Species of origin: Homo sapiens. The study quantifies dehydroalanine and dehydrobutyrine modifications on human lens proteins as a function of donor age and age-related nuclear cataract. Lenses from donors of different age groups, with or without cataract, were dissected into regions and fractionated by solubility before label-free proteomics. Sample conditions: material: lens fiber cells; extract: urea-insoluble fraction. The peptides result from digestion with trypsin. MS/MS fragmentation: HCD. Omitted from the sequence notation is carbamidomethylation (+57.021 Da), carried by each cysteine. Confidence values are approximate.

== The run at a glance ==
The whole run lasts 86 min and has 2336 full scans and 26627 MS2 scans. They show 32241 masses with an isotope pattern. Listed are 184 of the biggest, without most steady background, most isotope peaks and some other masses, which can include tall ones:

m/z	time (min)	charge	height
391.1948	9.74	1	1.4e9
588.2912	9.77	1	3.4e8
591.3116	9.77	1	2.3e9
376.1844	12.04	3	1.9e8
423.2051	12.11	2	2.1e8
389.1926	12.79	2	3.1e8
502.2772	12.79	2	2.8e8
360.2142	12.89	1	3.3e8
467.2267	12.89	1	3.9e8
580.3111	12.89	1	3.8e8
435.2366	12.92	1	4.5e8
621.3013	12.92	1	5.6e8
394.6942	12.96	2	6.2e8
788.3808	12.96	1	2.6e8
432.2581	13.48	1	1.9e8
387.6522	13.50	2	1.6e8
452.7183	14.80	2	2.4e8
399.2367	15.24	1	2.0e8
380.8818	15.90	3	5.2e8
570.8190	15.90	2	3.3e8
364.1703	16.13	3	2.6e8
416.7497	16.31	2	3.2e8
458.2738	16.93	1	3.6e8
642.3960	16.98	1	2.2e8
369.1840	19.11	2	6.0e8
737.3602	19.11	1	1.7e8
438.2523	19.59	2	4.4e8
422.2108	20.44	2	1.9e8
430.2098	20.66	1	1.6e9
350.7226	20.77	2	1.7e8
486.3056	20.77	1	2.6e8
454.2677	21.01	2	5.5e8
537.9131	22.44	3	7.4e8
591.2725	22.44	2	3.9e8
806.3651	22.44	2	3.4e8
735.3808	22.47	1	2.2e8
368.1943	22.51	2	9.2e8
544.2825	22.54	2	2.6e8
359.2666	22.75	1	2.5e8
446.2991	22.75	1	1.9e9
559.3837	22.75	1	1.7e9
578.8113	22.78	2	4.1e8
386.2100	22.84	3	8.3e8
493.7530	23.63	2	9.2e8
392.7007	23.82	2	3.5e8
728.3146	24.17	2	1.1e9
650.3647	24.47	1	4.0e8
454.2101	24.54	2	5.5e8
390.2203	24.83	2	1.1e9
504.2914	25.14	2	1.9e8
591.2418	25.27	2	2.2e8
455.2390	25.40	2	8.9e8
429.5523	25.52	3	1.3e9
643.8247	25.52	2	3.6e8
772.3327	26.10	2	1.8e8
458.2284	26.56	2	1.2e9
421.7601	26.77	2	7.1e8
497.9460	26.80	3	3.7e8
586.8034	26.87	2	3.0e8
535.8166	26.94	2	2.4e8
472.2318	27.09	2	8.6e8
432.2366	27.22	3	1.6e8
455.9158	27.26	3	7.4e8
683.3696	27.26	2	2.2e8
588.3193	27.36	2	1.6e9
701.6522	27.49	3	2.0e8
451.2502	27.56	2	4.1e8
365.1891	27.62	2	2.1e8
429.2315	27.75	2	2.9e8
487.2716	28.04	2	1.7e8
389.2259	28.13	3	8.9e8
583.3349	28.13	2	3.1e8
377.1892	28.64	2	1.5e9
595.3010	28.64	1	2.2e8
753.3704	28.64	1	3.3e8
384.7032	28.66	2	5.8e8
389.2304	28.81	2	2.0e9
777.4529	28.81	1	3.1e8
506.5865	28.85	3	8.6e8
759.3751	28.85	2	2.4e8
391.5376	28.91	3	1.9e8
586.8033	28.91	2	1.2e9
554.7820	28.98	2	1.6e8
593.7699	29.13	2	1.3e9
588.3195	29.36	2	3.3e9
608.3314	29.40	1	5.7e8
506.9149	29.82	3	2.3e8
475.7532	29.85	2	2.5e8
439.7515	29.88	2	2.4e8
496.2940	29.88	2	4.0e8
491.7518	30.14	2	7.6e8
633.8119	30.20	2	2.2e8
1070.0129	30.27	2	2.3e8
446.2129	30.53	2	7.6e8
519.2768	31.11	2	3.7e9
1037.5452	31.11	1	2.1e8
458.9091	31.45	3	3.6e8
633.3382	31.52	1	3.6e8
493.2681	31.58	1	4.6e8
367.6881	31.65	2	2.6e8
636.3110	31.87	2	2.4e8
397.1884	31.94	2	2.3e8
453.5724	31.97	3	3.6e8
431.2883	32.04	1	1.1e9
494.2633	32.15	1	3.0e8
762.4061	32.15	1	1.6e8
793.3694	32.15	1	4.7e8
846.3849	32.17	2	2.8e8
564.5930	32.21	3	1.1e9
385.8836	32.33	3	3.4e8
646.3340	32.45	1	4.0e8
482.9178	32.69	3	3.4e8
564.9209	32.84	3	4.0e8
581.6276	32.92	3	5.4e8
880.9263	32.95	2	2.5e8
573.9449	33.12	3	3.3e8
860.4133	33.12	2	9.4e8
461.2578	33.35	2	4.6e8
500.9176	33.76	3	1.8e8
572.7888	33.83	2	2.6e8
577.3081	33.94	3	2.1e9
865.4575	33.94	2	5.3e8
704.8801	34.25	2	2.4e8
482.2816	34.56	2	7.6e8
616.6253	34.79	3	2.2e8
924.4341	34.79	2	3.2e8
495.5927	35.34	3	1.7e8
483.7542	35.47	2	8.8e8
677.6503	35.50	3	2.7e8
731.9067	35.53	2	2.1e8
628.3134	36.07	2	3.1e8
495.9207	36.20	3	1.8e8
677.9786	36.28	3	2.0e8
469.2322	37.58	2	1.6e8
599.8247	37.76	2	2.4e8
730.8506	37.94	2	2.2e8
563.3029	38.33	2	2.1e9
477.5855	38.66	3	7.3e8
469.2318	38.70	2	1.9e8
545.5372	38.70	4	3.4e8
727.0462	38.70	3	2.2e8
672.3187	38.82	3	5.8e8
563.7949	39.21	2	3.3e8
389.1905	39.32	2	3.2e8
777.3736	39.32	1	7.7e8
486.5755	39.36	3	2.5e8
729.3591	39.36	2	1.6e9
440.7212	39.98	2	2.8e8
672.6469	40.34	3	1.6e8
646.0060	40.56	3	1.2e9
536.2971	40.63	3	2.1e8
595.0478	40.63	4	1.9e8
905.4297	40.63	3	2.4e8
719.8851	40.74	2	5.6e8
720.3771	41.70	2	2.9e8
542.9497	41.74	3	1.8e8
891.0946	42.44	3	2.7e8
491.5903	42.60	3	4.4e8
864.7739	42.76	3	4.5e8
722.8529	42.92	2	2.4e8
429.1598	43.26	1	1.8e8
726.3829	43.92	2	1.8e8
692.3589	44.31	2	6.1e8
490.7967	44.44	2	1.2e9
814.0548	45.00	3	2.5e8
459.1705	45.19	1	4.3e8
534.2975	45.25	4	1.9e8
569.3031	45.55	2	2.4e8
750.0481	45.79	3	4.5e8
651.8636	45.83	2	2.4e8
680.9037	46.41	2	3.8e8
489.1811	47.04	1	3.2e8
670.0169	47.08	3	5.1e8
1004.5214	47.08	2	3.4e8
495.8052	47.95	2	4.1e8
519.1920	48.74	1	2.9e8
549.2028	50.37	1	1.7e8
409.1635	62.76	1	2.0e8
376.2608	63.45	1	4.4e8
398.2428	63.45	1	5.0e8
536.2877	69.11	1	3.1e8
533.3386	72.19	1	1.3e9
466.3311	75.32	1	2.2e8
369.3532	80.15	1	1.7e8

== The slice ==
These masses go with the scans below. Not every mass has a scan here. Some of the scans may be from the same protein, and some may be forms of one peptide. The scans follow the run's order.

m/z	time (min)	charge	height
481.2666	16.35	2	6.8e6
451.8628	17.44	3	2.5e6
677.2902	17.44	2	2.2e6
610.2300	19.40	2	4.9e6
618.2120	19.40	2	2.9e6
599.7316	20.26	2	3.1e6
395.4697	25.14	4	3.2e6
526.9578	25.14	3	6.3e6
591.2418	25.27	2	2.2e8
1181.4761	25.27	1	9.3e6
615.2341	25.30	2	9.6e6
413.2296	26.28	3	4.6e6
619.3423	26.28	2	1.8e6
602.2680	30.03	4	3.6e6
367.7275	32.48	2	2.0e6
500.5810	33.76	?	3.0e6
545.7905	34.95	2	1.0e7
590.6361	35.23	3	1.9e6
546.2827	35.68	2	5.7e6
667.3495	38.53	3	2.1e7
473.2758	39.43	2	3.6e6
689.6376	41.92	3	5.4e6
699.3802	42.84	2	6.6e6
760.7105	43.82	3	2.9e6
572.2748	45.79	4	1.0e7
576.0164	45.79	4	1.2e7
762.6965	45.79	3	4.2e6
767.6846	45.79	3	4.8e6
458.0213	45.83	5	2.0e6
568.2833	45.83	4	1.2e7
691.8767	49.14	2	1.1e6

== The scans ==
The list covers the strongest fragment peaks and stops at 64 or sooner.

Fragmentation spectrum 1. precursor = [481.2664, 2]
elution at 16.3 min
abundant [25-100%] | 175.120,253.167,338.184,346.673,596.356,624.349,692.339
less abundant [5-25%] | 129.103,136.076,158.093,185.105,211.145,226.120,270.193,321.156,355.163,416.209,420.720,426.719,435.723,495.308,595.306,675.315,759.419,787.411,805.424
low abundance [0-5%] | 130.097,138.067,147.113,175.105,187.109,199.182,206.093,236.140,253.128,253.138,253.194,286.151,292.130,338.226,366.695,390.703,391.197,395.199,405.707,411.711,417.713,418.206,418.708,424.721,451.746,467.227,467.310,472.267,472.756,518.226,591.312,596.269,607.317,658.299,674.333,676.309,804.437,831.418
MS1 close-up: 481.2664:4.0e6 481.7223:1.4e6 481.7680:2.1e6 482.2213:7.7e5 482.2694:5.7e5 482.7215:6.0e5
Likeliest peptide: LRPQEYR
Confidence: probable, 95%
Lower-ranked matches: none found
Source protein: Gamma-crystallin C (CRYGC, P07315)
Explained peaks:
136.076,immonium Y
158.093,y1-NH3+
175.120,y1+
226.120,int. PQ
253.167,b2-NH3+
270.193,b2+
321.156,y2-NH3+
338.184,y2+
346.673,y5++
355.163,int. PQE
416.209,y6-NH3++
424.721,y6++
467.227,y3+
467.310,a4+
472.756,parent-NH3++
495.308,b4+
518.226,int. PQEY
596.356,a5+
607.317,b5-NH3+
624.349,b5+
674.333,y5-H2O+
675.315,y5-NH3+
692.339,y5+
759.419,a6+
787.411,b6+
831.418,y6-NH3+

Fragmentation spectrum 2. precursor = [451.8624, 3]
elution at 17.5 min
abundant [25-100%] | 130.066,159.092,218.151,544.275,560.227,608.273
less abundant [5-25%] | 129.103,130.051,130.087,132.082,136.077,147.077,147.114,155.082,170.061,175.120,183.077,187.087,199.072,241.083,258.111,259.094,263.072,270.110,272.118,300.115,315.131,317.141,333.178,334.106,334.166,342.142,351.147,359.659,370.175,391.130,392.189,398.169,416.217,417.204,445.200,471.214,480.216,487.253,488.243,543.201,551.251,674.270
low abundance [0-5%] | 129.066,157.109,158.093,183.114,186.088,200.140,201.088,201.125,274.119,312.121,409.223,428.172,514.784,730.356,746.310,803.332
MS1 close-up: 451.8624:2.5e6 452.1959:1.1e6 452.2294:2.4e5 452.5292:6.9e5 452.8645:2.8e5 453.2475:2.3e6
Likeliest peptide: RCQDWGAM(ox)DAK
Confidence: confident, 99%
Lower-ranked matches: none found
Source protein: Gamma-crystallin C (CRYGC, P07315)
Explained peaks:
129.066,int. GA
129.103,y1-H2O+
130.087,y1-NH3+
147.114,y1+
159.092,immonium W
200.140,y2-H2O+
201.125,y2-NH3+
218.151,y2+
263.072,int. M(ox)D
300.115,b2-NH3+
317.141,b2+
333.178,y3+
334.106,int. AM(ox)D
391.130,int. GAM(ox)D
416.217,y4-CH4SO+
417.204,a3+
428.172,b3-NH3+
445.200,b3+
480.216,y4+
487.253,y5-CH4SO+
543.201,b4-NH3+
544.275,y6-CH4SO+
551.251,y5+
560.227,b4+
608.273,y6+
730.356,y7-CH4SO+
746.310,b5+
803.332,b6+

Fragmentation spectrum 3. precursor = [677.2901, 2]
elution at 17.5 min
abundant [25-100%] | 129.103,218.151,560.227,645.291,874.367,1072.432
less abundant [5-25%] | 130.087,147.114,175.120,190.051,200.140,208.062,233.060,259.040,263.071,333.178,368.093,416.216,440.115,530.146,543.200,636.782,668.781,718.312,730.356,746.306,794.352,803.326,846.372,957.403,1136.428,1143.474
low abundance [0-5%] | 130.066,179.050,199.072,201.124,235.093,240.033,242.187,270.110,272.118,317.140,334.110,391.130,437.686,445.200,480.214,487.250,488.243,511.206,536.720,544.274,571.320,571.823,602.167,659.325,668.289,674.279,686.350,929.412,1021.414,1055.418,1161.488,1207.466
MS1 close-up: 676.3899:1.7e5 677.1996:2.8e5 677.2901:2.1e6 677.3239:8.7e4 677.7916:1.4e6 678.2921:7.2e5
Same neutral mass as scan 2, in a different charge state and at about the same time. The peaks in common include that scan's b3+, b4+, b5+, b6+, y1+, y2+, y3+ and y4+.
Likeliest peptide: RCQDWGAM(ox)DAK
Confidence: confident, 99%
Lower-ranked matches: none found
Source protein: Gamma-crystallin C (CRYGC, P07315)
Explained peaks:
129.103,y1-H2O+
130.087,y1-NH3+
147.114,y1+
200.140,y2-H2O+
201.124,y2-NH3+
218.151,y2+
317.140,b2+
333.178,y3+
334.110,int. AM(ox)D
391.130,int. GAM(ox)D
416.216,y4-CH4SO+
437.686,b7++
445.200,b3+
480.214,y4+
487.250,y5-CH4SO+
511.206,b8++
543.200,b4-NH3+
544.274,y6-CH4SO+
560.227,b4+
645.291,parent-CH4SO++
668.289,parent-H2O++
668.781,parent-NH3++
718.312,a5+
730.356,y7-CH4SO+
746.306,b5+
794.352,y7+
803.326,b6+
846.372,a7+
874.367,b7+
957.403,b8-CH4SO+
1072.432,b9-CH4SO+
1136.428,b9+
1143.474,b10-CH4SO+
1207.466,b10+

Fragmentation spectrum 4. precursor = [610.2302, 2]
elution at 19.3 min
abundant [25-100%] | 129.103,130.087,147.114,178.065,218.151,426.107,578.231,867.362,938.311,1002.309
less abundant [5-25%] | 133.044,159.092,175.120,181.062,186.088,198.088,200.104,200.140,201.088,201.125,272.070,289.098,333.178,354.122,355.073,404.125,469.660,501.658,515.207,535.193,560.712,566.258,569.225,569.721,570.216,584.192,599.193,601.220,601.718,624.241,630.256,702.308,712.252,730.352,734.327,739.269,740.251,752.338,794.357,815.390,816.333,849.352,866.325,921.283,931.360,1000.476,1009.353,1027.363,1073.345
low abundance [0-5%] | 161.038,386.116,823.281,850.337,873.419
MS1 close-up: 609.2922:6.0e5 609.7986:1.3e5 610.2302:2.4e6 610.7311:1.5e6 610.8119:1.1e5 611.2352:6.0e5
Compared with scan 2, this peptide measures about 134.12 Da lighter. The peaks in common include that scan's y1+, y2+ and y3+. Shifted by that mass: scan 2's b4+ to 426.107 (b3+ here).
Likeliest peptide: CQDWGAM(ox)DAK + a sodium ion in place of a proton (+21.982 Da) (site open)
Confidence: likely, 80%
Lower-ranked matches: CQDW(ox)GAMDAK, carrying a sodium ion in place of a proton (+21.982 Da) at an undetermined site - unlikely, 10%
Same sequence; the site is what is uncertain.
Source protein: Gamma-crystallin C (CRYGC, P07315)
Explained peaks for the leading candidate:
129.103,y1-H2O+
130.087,y1-NH3+
133.044,a1+
147.114,y1+
159.092,immonium W
200.140,y2-H2O+
201.125,y2-NH3+
218.151,y2+
272.070,b2-NH3+
289.098,b2+
333.178,y3+
426.107,b3+
578.231,parent-CH4SO++
601.220,parent-H2O++
601.718,parent-NH3++
712.252,a6+
730.352,y7-CH4SO+
740.251,b6+
794.357,y7+
823.281,b7-CH4SO+
867.362,y8-CH4SO+
931.360,y8+
938.311,b8-CH4SO+
1002.309,b8+
1009.353,b9-CH4SO+
1073.345,b9+

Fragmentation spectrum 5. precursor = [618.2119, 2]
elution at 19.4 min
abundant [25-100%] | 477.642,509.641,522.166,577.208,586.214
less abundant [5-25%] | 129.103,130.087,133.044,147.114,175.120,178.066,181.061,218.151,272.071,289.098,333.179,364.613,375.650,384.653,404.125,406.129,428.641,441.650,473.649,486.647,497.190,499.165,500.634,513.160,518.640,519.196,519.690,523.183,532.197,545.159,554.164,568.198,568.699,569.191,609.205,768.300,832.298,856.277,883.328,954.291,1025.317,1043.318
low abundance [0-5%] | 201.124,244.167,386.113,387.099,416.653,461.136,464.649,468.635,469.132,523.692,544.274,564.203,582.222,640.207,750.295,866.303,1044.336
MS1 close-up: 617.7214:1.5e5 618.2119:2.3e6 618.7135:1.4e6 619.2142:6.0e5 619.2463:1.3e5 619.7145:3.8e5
Likeliest peptide: CQDWGAM(ox)DAK with a calcium ion in place of two protons (+37.947 Da); the site is not settled
Confidence: unlikely, 35%
Lower-ranked matches: something else - likely, 65%
Source protein: Gamma-crystallin C (CRYGC, P07315), if the peptide is right
Explained peaks:
129.103,y1-H2O+
130.087,y1-NH3+
133.044,a1+
147.114,y1+
201.124,y2-NH3+
218.151,y2+
272.071,b2-NH3+
289.098,b2+
384.653,y7-CH4SO++
386.113,b3-H2O+
387.099,b3-NH3+
404.125,b3+
416.653,y7++
582.222,y6-CH4SO+
586.214,parent-CH4SO++
609.205,parent-H2O++
768.300,y7-CH4SO+
832.298,y7+
883.328,y8-CH4SO+
1025.317,b9-CH4SO+

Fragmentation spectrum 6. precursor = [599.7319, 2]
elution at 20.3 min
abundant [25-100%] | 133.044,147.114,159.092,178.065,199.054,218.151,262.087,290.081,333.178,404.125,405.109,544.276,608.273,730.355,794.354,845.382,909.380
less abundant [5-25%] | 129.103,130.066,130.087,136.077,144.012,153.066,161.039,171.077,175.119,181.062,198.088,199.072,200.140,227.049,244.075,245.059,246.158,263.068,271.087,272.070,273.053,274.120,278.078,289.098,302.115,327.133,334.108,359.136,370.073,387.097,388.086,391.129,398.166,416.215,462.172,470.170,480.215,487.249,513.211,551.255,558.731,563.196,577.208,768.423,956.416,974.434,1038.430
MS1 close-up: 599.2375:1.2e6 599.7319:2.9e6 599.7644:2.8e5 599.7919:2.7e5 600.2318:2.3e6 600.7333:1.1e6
Relative to scan 2, the neutral mass is about 155.12 Da lighter. Shared peaks include scan 2's y1+, y2+, y3+, y4+, y5+ and y6+. Shifted by that mass: that scan's b3+ to 290.081 (b2+ here), b4+ to 405.109 (b3+ here).
Likeliest peptide: CQ(deam)DWGAM(ox)DAK
Confidence: confident, 99%
Lower-ranked matches: none found
Source protein: Gamma-crystallin C (CRYGC, P07315)
Explained peaks:
129.103,y1-H2O+
130.087,y1-NH3+
133.044,a1+
147.114,y1+
159.092,immonium W
200.140,y2-H2O+
218.151,y2+
262.087,a2+
272.070,b2-H2O+
273.053,b2-NH3+
274.120,int. DW-CO
290.081,b2+
302.115,int. DW
333.178,y3+
334.108,int. AM(ox)D
359.136,int. DWG
387.097,b3-H2O+
388.086,b3-NH3+
391.129,int. GAM(ox)D
405.109,b3+
416.215,y4-CH4SO+
480.215,y4+
544.276,y6-CH4SO+
551.255,y5+
608.273,y6+
730.355,y7-CH4SO+
794.354,y7+
845.382,y8-CH4SO+
909.380,y8+
1038.430,y9+

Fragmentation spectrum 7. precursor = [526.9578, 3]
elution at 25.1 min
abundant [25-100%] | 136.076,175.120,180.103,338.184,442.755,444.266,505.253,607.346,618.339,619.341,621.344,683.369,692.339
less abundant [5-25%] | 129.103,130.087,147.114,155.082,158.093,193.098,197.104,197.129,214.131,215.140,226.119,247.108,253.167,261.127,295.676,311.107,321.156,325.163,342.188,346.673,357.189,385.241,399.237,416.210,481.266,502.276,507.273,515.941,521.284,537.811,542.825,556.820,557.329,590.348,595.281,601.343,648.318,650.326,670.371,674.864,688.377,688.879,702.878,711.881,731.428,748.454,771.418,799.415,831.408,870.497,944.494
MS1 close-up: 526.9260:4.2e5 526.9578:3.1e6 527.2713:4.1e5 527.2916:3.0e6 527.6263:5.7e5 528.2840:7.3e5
Relative to scan 1, this peptide measures about 617.33 Da heavier. The peaks in common include that scan's y1+, y2+, y5+ and y5++.
Likeliest peptide: GRQYLLRPQEYR
Confidence: confident, 99%
Lower-ranked matches: none found
Source protein: Gamma-crystallin C (CRYGC, P07315)
Explained peaks:
136.076,immonium Y
158.093,y1-NH3+
175.120,y1+
197.104,b2-NH3+
214.131,b2+
226.119,int. PQ
321.156,y2-NH3+
325.163,b3-NH3+
338.184,y2+
342.188,b3+
346.673,y5++
416.210,y6-NH3++
444.266,b7++
481.266,y7++
505.253,b4+
521.284,parent-NH3+++
537.811,y8++
556.820,b9++
595.281,y4+
618.339,b5+
619.341,y9++
621.344,b10++
683.369,y10++
692.339,y5+
702.878,b11++
731.428,b6+
831.408,y6-NH3+
870.497,b7-NH3+
944.494,y7-NH3+

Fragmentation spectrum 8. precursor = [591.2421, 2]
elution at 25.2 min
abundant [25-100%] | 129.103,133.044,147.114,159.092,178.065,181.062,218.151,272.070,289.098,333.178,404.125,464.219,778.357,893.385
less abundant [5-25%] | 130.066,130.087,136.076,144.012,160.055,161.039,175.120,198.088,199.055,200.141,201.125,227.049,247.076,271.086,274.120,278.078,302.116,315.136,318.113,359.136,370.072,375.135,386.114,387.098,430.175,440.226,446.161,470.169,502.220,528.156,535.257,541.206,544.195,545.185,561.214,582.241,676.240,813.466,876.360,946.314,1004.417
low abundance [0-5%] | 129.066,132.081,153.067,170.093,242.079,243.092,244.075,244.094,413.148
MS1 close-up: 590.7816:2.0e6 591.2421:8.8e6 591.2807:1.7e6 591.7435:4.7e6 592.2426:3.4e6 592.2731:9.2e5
Relative to scan 6, this peptide measures about 16.98 Da lighter. Shared peaks include scan 6's y1+, y2+ and y3+.
Likeliest peptide: CQDWGAMDAK
Confidence: confident, 99%
Lower-ranked matches: none found
Source protein: Gamma-crystallin C (CRYGC, P07315)
Explained peaks:
129.066,int. GA
129.103,y1-H2O+
130.087,y1-NH3+
133.044,a1+
147.114,y1+
159.092,immonium W
200.141,y2-H2O+
201.125,y2-NH3+
218.151,y2+
244.094,int. QD
247.076,int. MD
271.086,b2-H2O+
272.070,b2-NH3+
274.120,int. DW-CO
289.098,b2+
302.116,int. DW
318.113,int. AMD
333.178,y3+
359.136,int. DWG
375.135,int. GAMD
386.114,b3-H2O+
387.098,b3-NH3+
404.125,b3+
430.175,int. QDW
464.219,y4+
502.220,y9-H2O++
535.257,y5+
582.241,parent-H2O++
778.357,y7+
876.360,y8-NH3+
893.385,y8+
946.314,b8-H2O+
1004.417,y9-NH3+

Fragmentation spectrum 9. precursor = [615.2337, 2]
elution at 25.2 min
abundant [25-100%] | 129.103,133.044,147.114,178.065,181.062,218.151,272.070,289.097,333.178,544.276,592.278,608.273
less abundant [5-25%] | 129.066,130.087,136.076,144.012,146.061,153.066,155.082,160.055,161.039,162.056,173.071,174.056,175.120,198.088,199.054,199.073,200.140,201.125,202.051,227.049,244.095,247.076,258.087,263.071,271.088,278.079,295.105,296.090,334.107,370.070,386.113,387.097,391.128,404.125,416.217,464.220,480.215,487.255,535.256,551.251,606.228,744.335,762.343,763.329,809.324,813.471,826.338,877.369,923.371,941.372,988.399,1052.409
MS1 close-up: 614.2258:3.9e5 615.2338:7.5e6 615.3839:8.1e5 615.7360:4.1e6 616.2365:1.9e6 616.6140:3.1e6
Against scan 6, this peptide measures about 31.00 Da heavier. The peaks in common include that scan's y1+, y2+, y3+, y4+, y5+ and y6+.
Likeliest peptide: CQDW(diox)GAM(ox)DAK
Confidence: probable, 90%
Lower-ranked matches: none found
Source protein: Gamma-crystallin C (CRYGC, P07315)
Explained peaks:
129.066,int. GA
129.103,y1-H2O+
130.087,y1-NH3+
133.044,a1+
147.114,y1+
200.140,y2-H2O+
201.125,y2-NH3+
218.151,y2+
244.095,int. QD
263.071,int. M(ox)D
271.088,b2-H2O+
272.070,b2-NH3+
289.097,b2+
333.178,y3+
334.107,int. DW(diox)
386.113,b3-H2O+
387.097,b3-NH3+
391.128,int. DW(diox)G
404.125,b3+
416.217,y4-CH4SO+
480.215,y4+
487.255,y5-CH4SO+
544.276,y6-CH4SO+
551.251,y5+
606.228,parent-H2O++
608.273,y6+
762.343,y7-CH4SO+
809.324,y7-NH3+
826.338,y7+
877.369,y8-CH4SO+
941.372,y8+
1052.409,y9-NH3+

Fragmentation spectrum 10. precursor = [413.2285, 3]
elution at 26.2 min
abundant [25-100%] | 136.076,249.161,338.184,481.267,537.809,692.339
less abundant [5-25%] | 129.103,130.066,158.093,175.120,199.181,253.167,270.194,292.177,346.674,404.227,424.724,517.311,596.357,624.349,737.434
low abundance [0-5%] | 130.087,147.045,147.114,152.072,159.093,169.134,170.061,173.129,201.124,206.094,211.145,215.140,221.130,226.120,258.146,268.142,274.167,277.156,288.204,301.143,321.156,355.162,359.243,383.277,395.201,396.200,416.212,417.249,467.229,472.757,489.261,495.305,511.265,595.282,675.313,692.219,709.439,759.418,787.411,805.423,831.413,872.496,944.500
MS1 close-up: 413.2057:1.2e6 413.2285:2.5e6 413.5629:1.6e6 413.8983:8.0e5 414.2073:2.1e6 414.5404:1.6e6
Relative to scan 1, the neutral mass is about 276.15 Da heavier. The peaks in common include scan 1's y1+, y2+, y3+, y5+, y5++ and y6++.
Likeliest peptide: YLLRPQEYR
Confidence: confident, 99%
Lower-ranked matches: none found
Source protein: Gamma-crystallin C (CRYGC, P07315)
Explained peaks:
136.076,immonium Y
158.093,y1-NH3+
175.120,y1+
226.120,int. PQ
249.161,a2+
270.194,int. LR
277.156,b2+
321.156,y2-NH3+
338.184,y2+
346.674,y5++
355.162,int. PQE
383.277,int. LLR
416.212,y6-NH3++
424.724,y6++
467.229,y3+
472.757,y7-NH3++
481.267,y7++
495.305,int. LRPQ
511.265,int. RPQE
537.809,y8++
595.282,y4+
675.313,y5-NH3+
692.339,y5+
831.413,y6-NH3+
944.500,y7-NH3+

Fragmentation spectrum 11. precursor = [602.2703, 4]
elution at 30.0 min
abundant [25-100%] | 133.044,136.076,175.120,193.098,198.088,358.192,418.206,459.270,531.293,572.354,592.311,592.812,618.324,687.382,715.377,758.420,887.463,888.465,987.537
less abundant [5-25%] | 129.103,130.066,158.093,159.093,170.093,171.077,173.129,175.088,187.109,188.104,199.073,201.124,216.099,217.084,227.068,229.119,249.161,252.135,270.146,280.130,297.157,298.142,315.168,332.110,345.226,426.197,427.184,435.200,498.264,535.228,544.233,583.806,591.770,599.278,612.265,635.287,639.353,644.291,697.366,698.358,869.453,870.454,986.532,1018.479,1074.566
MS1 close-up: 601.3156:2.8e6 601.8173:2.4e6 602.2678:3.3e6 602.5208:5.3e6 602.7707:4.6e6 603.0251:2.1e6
Likeliest peptide: EDHKGLM(ox)MELSEDCPSIQDR
Confidence: possible, 50%
Lower-ranked matches: EDHKGLMM(ox)ELSEDCPSIQDR - possible, 40%
Same sequence; the site is what is uncertain.
Source protein: Gamma-crystallin C (CRYGC, P07315)
Explained peaks for the leading candidate:
133.044,immonium C(cam)
158.093,y1-NH3+
175.120,y1+
217.084,a2+
227.068,b2-H2O+
332.110,int. SED
358.192,y6++
418.206,y3+
531.293,y4+
535.228,b9-H2O++
544.233,b9++
591.770,b10-H2O++
618.324,y5+
635.287,b11-H2O++
644.291,b11++
697.366,y6-H2O+
715.377,y6+

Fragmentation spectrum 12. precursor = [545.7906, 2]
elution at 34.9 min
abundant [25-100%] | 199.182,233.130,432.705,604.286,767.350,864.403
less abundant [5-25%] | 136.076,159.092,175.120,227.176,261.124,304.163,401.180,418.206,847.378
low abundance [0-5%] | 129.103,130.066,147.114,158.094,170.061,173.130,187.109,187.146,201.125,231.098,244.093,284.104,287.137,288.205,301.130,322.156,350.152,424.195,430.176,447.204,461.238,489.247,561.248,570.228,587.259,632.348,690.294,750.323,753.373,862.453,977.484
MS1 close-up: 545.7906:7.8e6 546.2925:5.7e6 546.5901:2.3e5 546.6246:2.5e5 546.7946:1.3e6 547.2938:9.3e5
Likeliest peptide: LLPYWNER
Confidence: confident, 99%
Lower-ranked matches: none found
Source protein: Bisphosphoglycerate mutase (BPGM, P07738)
Explained peaks:
136.076,immonium Y
158.094,y1-NH3+
159.092,immonium W
175.120,y1+
199.182,a2+
227.176,b2+
233.130,int. PY-CO
244.093,int. NE
261.124,int. PY
287.137,y2-NH3+
301.130,int. WN
304.163,y2+
322.156,int. YW-CO
350.152,int. YW
401.180,y3-NH3+
418.206,y3+
424.195,y6-NH3++
430.176,int. WNE
432.705,y6++
447.204,int. PYW
489.247,y7++
561.248,int. PYWN
587.259,y4-NH3+
604.286,y4+
690.294,int. PYWNE
750.323,y5-NH3+
767.350,y5+
847.378,y6-NH3+
864.403,y6+
977.484,y7+

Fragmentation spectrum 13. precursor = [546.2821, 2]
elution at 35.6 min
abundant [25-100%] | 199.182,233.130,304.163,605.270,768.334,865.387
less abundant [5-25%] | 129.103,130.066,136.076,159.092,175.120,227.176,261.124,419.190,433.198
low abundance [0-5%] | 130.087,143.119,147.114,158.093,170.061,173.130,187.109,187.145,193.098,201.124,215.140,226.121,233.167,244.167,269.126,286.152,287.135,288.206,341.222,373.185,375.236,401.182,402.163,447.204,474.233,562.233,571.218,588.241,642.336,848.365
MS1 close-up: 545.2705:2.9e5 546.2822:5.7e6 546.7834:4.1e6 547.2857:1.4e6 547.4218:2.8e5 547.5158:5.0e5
Against scan 12, this peptide measures about 0.98 Da heavier. Shared peaks include that scan's b2+, y1+ and y2+. Moved by the same mass, divided by the ion's charge: that scan's y3+ to 419.190, y4+ to 605.270, y5+ to 768.334, y6+ to 865.387, y6++ to 433.198.
Likeliest peptide: LLPYWN(deam)ER
Confidence: confident, 99%
Lower-ranked matches: none found
Source protein: Bisphosphoglycerate mutase (BPGM, P07738)
Explained peaks:
136.076,immonium Y
158.093,y1-NH3+
159.092,immonium W
175.120,y1+
199.182,a2+
227.176,b2+
233.130,int. PY-CO
261.124,int. PY
286.152,y2-H2O+
287.135,y2-NH3+
304.163,y2+
401.182,y3-H2O+
402.163,y3-NH3+
419.190,y3+
433.198,y6++
447.204,int. PYW
562.233,int. PYWN(deam)
588.241,y4-NH3+
605.270,y4+
768.334,y5+
848.365,y6-NH3+
865.387,y6+

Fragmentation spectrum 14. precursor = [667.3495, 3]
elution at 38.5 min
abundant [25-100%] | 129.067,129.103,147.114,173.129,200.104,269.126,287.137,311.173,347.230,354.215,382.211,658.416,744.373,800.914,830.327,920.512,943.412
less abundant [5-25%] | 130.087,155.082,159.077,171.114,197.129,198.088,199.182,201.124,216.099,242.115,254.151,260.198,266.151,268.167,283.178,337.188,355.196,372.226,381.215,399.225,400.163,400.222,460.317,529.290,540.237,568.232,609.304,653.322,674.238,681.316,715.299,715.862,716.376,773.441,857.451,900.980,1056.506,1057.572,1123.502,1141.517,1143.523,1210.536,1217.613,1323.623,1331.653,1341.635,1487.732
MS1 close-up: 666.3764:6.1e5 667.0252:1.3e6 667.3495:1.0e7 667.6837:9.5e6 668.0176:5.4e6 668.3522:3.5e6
Likeliest peptide: AGASIIGVNCHFDPTISLK
Confidence: confident, 99%
Lower-ranked matches: none found
Source protein: Betaine--homocysteine S-methyltransferase 1 (BHMT, Q93088)
Explained peaks:
129.067,b2+
129.103,y1-H2O+
130.087,y1-NH3+
147.114,y1+
159.077,int. AS
171.114,int. IG
173.129,int. SI-CO
198.088,int. GAS-H2O
200.104,b3+
201.124,int. SI
216.099,int. GAS
260.198,y2+
269.126,b4-H2O+
287.137,b4+
347.230,y3+
372.226,a5+
382.211,b5-H2O+
399.225,int. PTIS
400.163,int. HFD
400.222,b5+
460.317,y4+
529.290,y9++
609.304,y10++
658.416,y6+
715.862,y12++
744.373,y13++
773.441,y7+
800.914,y14++
857.451,y15++
900.980,y16++
920.512,y8+
1057.572,y9+
1217.613,y10+
1331.653,y11+
1487.732,y13+

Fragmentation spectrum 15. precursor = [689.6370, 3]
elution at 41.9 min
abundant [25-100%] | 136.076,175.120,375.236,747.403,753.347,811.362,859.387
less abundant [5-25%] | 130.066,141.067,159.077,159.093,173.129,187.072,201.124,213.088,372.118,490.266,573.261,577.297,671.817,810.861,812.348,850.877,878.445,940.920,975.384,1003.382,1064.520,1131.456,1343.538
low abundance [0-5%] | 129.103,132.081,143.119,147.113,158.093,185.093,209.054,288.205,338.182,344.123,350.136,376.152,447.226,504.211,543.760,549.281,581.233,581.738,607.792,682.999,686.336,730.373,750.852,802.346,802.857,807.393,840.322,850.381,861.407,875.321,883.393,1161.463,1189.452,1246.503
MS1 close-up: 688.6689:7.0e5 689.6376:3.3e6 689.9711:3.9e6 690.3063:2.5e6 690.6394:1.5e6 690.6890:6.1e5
Likeliest peptide: not identified

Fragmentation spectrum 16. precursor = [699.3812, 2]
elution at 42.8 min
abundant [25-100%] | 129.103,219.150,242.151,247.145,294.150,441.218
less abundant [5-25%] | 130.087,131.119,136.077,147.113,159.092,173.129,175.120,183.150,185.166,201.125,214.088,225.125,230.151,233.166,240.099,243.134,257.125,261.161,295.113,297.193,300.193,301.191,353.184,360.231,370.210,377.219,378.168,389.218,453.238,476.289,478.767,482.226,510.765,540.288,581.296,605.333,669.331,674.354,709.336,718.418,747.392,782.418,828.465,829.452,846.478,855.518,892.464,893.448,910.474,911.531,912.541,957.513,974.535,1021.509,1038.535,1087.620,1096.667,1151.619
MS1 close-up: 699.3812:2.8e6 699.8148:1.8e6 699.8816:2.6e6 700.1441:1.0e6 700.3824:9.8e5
Likeliest peptide: VFLQQLEVFM(ox)K
Confidence: confident, 99%
Lower-ranked matches: none found
Source protein: Betaine--homocysteine S-methyltransferase 1 (BHMT, Q93088)
Explained peaks:
129.103,y1-H2O+
130.087,y1-NH3+
147.113,y1+
219.150,a2+
225.125,int. LE-H2O
230.151,y2-CH4SO+
233.166,int. FL-CO
242.151,int. LQ
243.134,int. LE
247.145,b2+
257.125,int. QQ
261.161,int. FL
294.150,y2+
295.113,int. FM(ox)
360.231,b3+
370.210,int. LQQ
377.219,y3-CH4SO+
389.218,int. FLQ
441.218,y3+
476.289,y4-CH4SO+
510.765,y8-H2O++
540.288,y4+
605.333,y5-CH4SO+
669.331,y5+
718.418,y6-CH4SO+
782.418,y6+
846.478,y7-CH4SO+
892.464,y7-H2O+
893.448,y7-NH3+
910.474,y7+
974.535,y8-CH4SO+
1021.509,y8-NH3+
1038.535,y8+
1087.620,y9-CH4SO+
1151.619,y9+

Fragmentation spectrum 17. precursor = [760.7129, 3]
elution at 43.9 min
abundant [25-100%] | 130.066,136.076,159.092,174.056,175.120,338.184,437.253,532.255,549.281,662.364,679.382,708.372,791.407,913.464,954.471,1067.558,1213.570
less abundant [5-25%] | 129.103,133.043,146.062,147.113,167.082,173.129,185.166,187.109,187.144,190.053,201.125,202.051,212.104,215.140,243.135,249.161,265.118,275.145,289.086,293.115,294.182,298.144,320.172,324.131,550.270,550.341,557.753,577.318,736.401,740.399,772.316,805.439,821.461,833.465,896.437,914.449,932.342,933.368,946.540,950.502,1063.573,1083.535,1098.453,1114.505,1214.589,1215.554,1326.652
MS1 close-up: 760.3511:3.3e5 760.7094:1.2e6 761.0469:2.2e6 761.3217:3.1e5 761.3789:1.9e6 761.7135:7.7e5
Likeliest peptide: SLHVLEGCW(diox)VLYELPNYR
Confidence: probable, 90%
Lower-ranked matches: none found
Source protein: Gamma-crystallin C (CRYGC, P07315)
Explained peaks:
133.043,immonium C(cam)
136.076,immonium Y
159.092,immonium W
173.129,a2+
175.120,y1+
201.125,b2+
212.104,int. PN
215.140,int. LE-CO
243.135,int. LE
265.118,int. YE-CO
275.145,y4++
293.115,int. YE
320.172,b3-H2O+
338.184,b3+
437.253,b4+
532.255,y4-NH3+
549.281,y4+
550.341,b5+
557.753,b9++
662.364,y5+
679.382,b6+
736.401,b7+
791.407,y6+
896.437,b8+
954.471,y7+
1067.558,y8+
1114.505,b9+
1213.570,b10+
1326.652,b11+

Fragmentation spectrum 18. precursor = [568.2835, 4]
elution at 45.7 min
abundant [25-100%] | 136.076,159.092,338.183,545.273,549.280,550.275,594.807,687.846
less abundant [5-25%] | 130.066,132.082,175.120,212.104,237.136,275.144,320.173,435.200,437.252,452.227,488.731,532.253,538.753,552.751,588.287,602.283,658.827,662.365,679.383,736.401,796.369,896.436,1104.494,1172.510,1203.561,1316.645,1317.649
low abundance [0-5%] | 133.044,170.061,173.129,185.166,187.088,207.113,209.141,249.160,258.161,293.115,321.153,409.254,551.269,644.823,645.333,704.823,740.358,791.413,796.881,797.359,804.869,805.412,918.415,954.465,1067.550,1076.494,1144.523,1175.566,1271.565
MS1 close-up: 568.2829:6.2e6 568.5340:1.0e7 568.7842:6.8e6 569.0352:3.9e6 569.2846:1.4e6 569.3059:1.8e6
Likeliest peptide: none found

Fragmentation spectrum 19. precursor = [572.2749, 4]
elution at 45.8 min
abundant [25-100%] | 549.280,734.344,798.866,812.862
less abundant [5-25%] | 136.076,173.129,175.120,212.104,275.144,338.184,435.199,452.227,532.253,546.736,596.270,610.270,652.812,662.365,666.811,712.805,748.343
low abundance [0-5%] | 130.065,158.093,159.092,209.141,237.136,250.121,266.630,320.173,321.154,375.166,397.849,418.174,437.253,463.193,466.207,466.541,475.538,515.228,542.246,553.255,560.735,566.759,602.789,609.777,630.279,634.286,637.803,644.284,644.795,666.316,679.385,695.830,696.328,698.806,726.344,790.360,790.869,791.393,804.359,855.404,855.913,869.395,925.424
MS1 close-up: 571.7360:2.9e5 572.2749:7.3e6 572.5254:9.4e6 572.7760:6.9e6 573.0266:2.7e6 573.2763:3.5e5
Likeliest peptide: none found

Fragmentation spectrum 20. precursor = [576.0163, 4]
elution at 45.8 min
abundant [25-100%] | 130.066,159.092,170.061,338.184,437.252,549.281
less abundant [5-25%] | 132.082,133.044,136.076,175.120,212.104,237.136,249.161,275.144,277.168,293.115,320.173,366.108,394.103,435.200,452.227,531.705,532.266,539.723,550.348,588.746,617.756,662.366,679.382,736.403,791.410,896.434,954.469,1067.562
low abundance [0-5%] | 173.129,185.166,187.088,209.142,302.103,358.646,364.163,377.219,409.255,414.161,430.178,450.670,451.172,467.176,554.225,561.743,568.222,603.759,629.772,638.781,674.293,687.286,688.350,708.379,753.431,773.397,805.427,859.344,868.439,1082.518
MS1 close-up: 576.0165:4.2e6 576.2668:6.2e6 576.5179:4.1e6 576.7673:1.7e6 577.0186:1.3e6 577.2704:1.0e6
Likeliest peptide: no reliable match

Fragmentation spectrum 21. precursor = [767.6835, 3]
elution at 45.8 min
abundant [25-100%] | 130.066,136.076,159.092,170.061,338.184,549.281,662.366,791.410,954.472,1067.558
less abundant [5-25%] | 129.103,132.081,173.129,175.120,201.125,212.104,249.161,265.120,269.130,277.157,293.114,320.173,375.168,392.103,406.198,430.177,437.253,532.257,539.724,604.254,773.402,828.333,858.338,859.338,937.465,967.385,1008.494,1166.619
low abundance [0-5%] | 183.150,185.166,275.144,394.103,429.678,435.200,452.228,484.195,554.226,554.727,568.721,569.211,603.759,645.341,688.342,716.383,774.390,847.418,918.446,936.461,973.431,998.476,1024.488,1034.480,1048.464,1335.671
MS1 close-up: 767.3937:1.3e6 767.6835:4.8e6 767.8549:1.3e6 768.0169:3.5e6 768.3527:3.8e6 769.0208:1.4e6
Against scan 17, this peptide measures about 20.91 Da heavier. The peaks in common include scan 17's b4+, y1+, y4+, y4++, y5+, y6+, y7+ and y8+.
Likeliest peptide: SLHVLEGCWVLYELPNYR with an iron(III) ion in place of three protons (+52.911 Da); the site is not settled
Confidence: probable, 90%
Lower-ranked matches: none found
Source protein: Gamma-crystallin C (CRYGC, P07315)
Explained peaks:
136.076,immonium Y
159.092,immonium W
173.129,a2+
175.120,y1+
201.125,b2+
212.104,int. PN
249.161,int. LY-CO
265.120,int. YE-CO
275.144,y4++
277.157,int. LY
293.114,int. YE
320.173,b3-H2O+
338.184,b3+
375.168,int. PNY
406.198,int. LYE
435.200,y3-NH3+
437.253,b4+
452.228,y3+
532.257,y4-NH3+
549.281,y4+
645.341,y5-NH3+
662.366,y5+
773.402,y6-H2O+
774.390,y6-NH3+
791.410,y6+
936.461,y7-H2O+
954.472,y7+
973.431,b16-H2O++
1067.558,y8+
1166.619,y9+
1335.671,y10-NH3+

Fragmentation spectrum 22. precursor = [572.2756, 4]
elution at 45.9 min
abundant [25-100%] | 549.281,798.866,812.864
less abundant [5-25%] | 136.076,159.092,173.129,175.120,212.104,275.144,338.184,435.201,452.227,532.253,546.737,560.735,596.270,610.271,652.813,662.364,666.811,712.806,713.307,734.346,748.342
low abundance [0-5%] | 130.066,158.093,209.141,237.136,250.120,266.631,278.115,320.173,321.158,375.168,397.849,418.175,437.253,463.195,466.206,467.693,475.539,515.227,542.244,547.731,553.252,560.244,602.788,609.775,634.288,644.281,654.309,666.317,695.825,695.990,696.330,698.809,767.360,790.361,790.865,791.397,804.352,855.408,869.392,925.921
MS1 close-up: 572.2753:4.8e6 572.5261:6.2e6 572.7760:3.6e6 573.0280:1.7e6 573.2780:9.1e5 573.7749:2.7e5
Relative to scan 17, this peptide measures about 5.96 Da heavier. Shared peaks include that scan's b3+, b4+, y1+, y4+, y4++ and y5+. Moved by the same mass, divided by the ion's charge: scan 17's b9++ to 560.735.
Likeliest peptide: SLHVLEGCWVLYELPNYR and a calcium ion in place of two protons (+37.947 Da), position not fixed by the fragments
Confidence: probable, 90%
Lower-ranked matches: none found
Source protein: Gamma-crystallin C (CRYGC, P07315)
Explained peaks:
136.076,immonium Y
158.093,y1-NH3+
159.092,immonium W
173.129,a2+
175.120,y1+
209.141,int. HV-CO
212.104,int. PN
237.136,int. HV
250.120,int. NY-CO
266.631,y4-NH3++
275.144,y4++
278.115,int. NY
320.173,b3-H2O+
321.158,y2-NH3+
338.184,b3+
375.168,int. PNY
435.201,y3-NH3+
437.253,b4+
452.227,y3+
467.693,b8++
532.253,y4-NH3+
549.281,y4+
560.735,b9++
610.271,b10++
662.364,y5+
666.811,b11++
695.990,y16+++
696.330,y16+++ isotope
748.342,b12++
812.864,b13++

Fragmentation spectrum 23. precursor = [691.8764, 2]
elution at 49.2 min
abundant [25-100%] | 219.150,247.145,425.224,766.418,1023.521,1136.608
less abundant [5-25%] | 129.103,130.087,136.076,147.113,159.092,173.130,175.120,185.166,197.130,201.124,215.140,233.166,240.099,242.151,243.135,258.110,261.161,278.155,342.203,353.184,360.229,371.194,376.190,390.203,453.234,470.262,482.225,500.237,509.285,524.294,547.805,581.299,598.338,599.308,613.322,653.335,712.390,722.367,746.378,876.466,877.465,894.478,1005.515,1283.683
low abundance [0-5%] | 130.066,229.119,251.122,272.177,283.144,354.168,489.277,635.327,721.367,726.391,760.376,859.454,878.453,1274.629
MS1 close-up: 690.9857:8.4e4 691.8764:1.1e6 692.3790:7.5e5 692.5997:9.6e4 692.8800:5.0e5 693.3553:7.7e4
Compared with scan 16, this peptide measures about 15.01 Da lighter. Recurring here: scan 16's b2+, b3+ and y1+. Shifted by that mass: that scan's y8+ to 1023.521, y9+ to 1136.608.
Likeliest peptide: VFLQ(deam)QLEVFMK
Confidence: confident, 99%
Lower-ranked matches: none found
Source protein: Betaine--homocysteine S-methyltransferase 1 (BHMT, Q93088)
Explained peaks:
129.103,y1-H2O+
130.087,y1-NH3+
147.113,y1+
201.124,int. EV-CO
215.140,int. LQ(deam)-CO
219.150,a2+
229.119,int. EV
233.166,int. FL-CO
242.151,int. QL
243.135,int. LQ(deam)
247.145,b2+
258.110,int. Q(deam)Q
261.161,int. FL
278.155,y2+
342.203,int. LEV
360.229,b3+
371.194,int. LQ(deam)Q
376.190,int. EVF
390.203,int. FLQ(deam)
425.224,y3+
470.262,int. QLEV
489.277,b4+
500.237,int. Q(deam)QLE
524.294,y4+
635.327,y5-H2O+
653.335,y5+
766.418,y6+
859.454,b7+
876.466,y7-H2O+
894.478,y7+
1005.515,y8-H2O+
1023.521,y8+
1136.608,y9+
1283.683,y10+

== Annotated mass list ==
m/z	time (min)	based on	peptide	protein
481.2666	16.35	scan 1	LRPQEYR	CRYGC
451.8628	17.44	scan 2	RCQDWGAM(ox)DAK	CRYGC
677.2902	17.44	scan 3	RCQDWGAM(ox)DAK	CRYGC
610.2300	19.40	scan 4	CQDWGAM(ox)DAK plus a sodium ion in place of a proton (+21.982 Da), site not determined (site uncertain)	CRYGC
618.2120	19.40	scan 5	CQDWGAM(ox)DAK plus a calcium ion in place of two protons (+37.947 Da), site not determined (only a guess)	CRYGC, if the peptide is right
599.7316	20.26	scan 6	CQ(deam)DWGAM(ox)DAK	CRYGC
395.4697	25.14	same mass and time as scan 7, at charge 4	GRQYLLRPQEYR	CRYGC
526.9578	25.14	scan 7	GRQYLLRPQEYR	CRYGC
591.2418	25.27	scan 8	CQDWGAMDAK	CRYGC
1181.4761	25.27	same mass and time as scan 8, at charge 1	CQDWGAMDAK	CRYGC
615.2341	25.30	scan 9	CQDW(diox)GAM(ox)DAK	CRYGC
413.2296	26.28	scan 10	YLLRPQEYR	CRYGC
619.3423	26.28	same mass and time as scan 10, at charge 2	YLLRPQEYR	CRYGC
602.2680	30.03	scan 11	EDHKGLM(ox)MELSEDCPSIQDR (site uncertain)	CRYGC
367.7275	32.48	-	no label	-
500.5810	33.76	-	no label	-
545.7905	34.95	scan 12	LLPYWNER	BPGM
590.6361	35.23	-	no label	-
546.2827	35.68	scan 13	LLPYWN(deam)ER	BPGM
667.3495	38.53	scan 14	AGASIIGVNCHFDPTISLK	BHMT
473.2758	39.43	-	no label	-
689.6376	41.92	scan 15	no label	-
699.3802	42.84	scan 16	VFLQQLEVFM(ox)K	BHMT
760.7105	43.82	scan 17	SLHVLEGCW(diox)VLYELPNYR	CRYGC
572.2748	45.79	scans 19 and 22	SLHVLEGCWVLYELPNYR + a calcium ion in place of two protons (+37.947 Da) (site open)	CRYGC
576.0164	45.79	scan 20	no label	-
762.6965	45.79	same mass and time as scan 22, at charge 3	SLHVLEGCWVLYELPNYR with a calcium ion in place of two protons (+37.947 Da) (unlocalised)	CRYGC
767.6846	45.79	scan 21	SLHVLEGCWVLYELPNYR plus an iron(III) ion in place of three protons (+52.911 Da), site not determined	CRYGC
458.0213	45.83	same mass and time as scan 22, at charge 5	SLHVLEGCWVLYELPNYR, carrying a calcium ion in place of two protons (+37.947 Da) at an undetermined site	CRYGC
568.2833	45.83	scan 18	no label	-
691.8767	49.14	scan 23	VFLQ(deam)QLEVFMK	BHMT

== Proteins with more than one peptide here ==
- Scans 1, 2, 3, 4, 6, 7, 8, 9, 10, 11, 17, 21 and 22: 7 peptides of Gamma-crystallin C (CRYGC, P07315). These scans cover residues 96-115 and 123-163 of its 174 residues. Scan 5 may belong here too.
- Scans 14, 16 and 23: 2 peptides of Betaine--homocysteine S-methyltransferase 1 (BHMT, Q93088). These scans cover residues 140-150 and 208-226 of its 406 residues.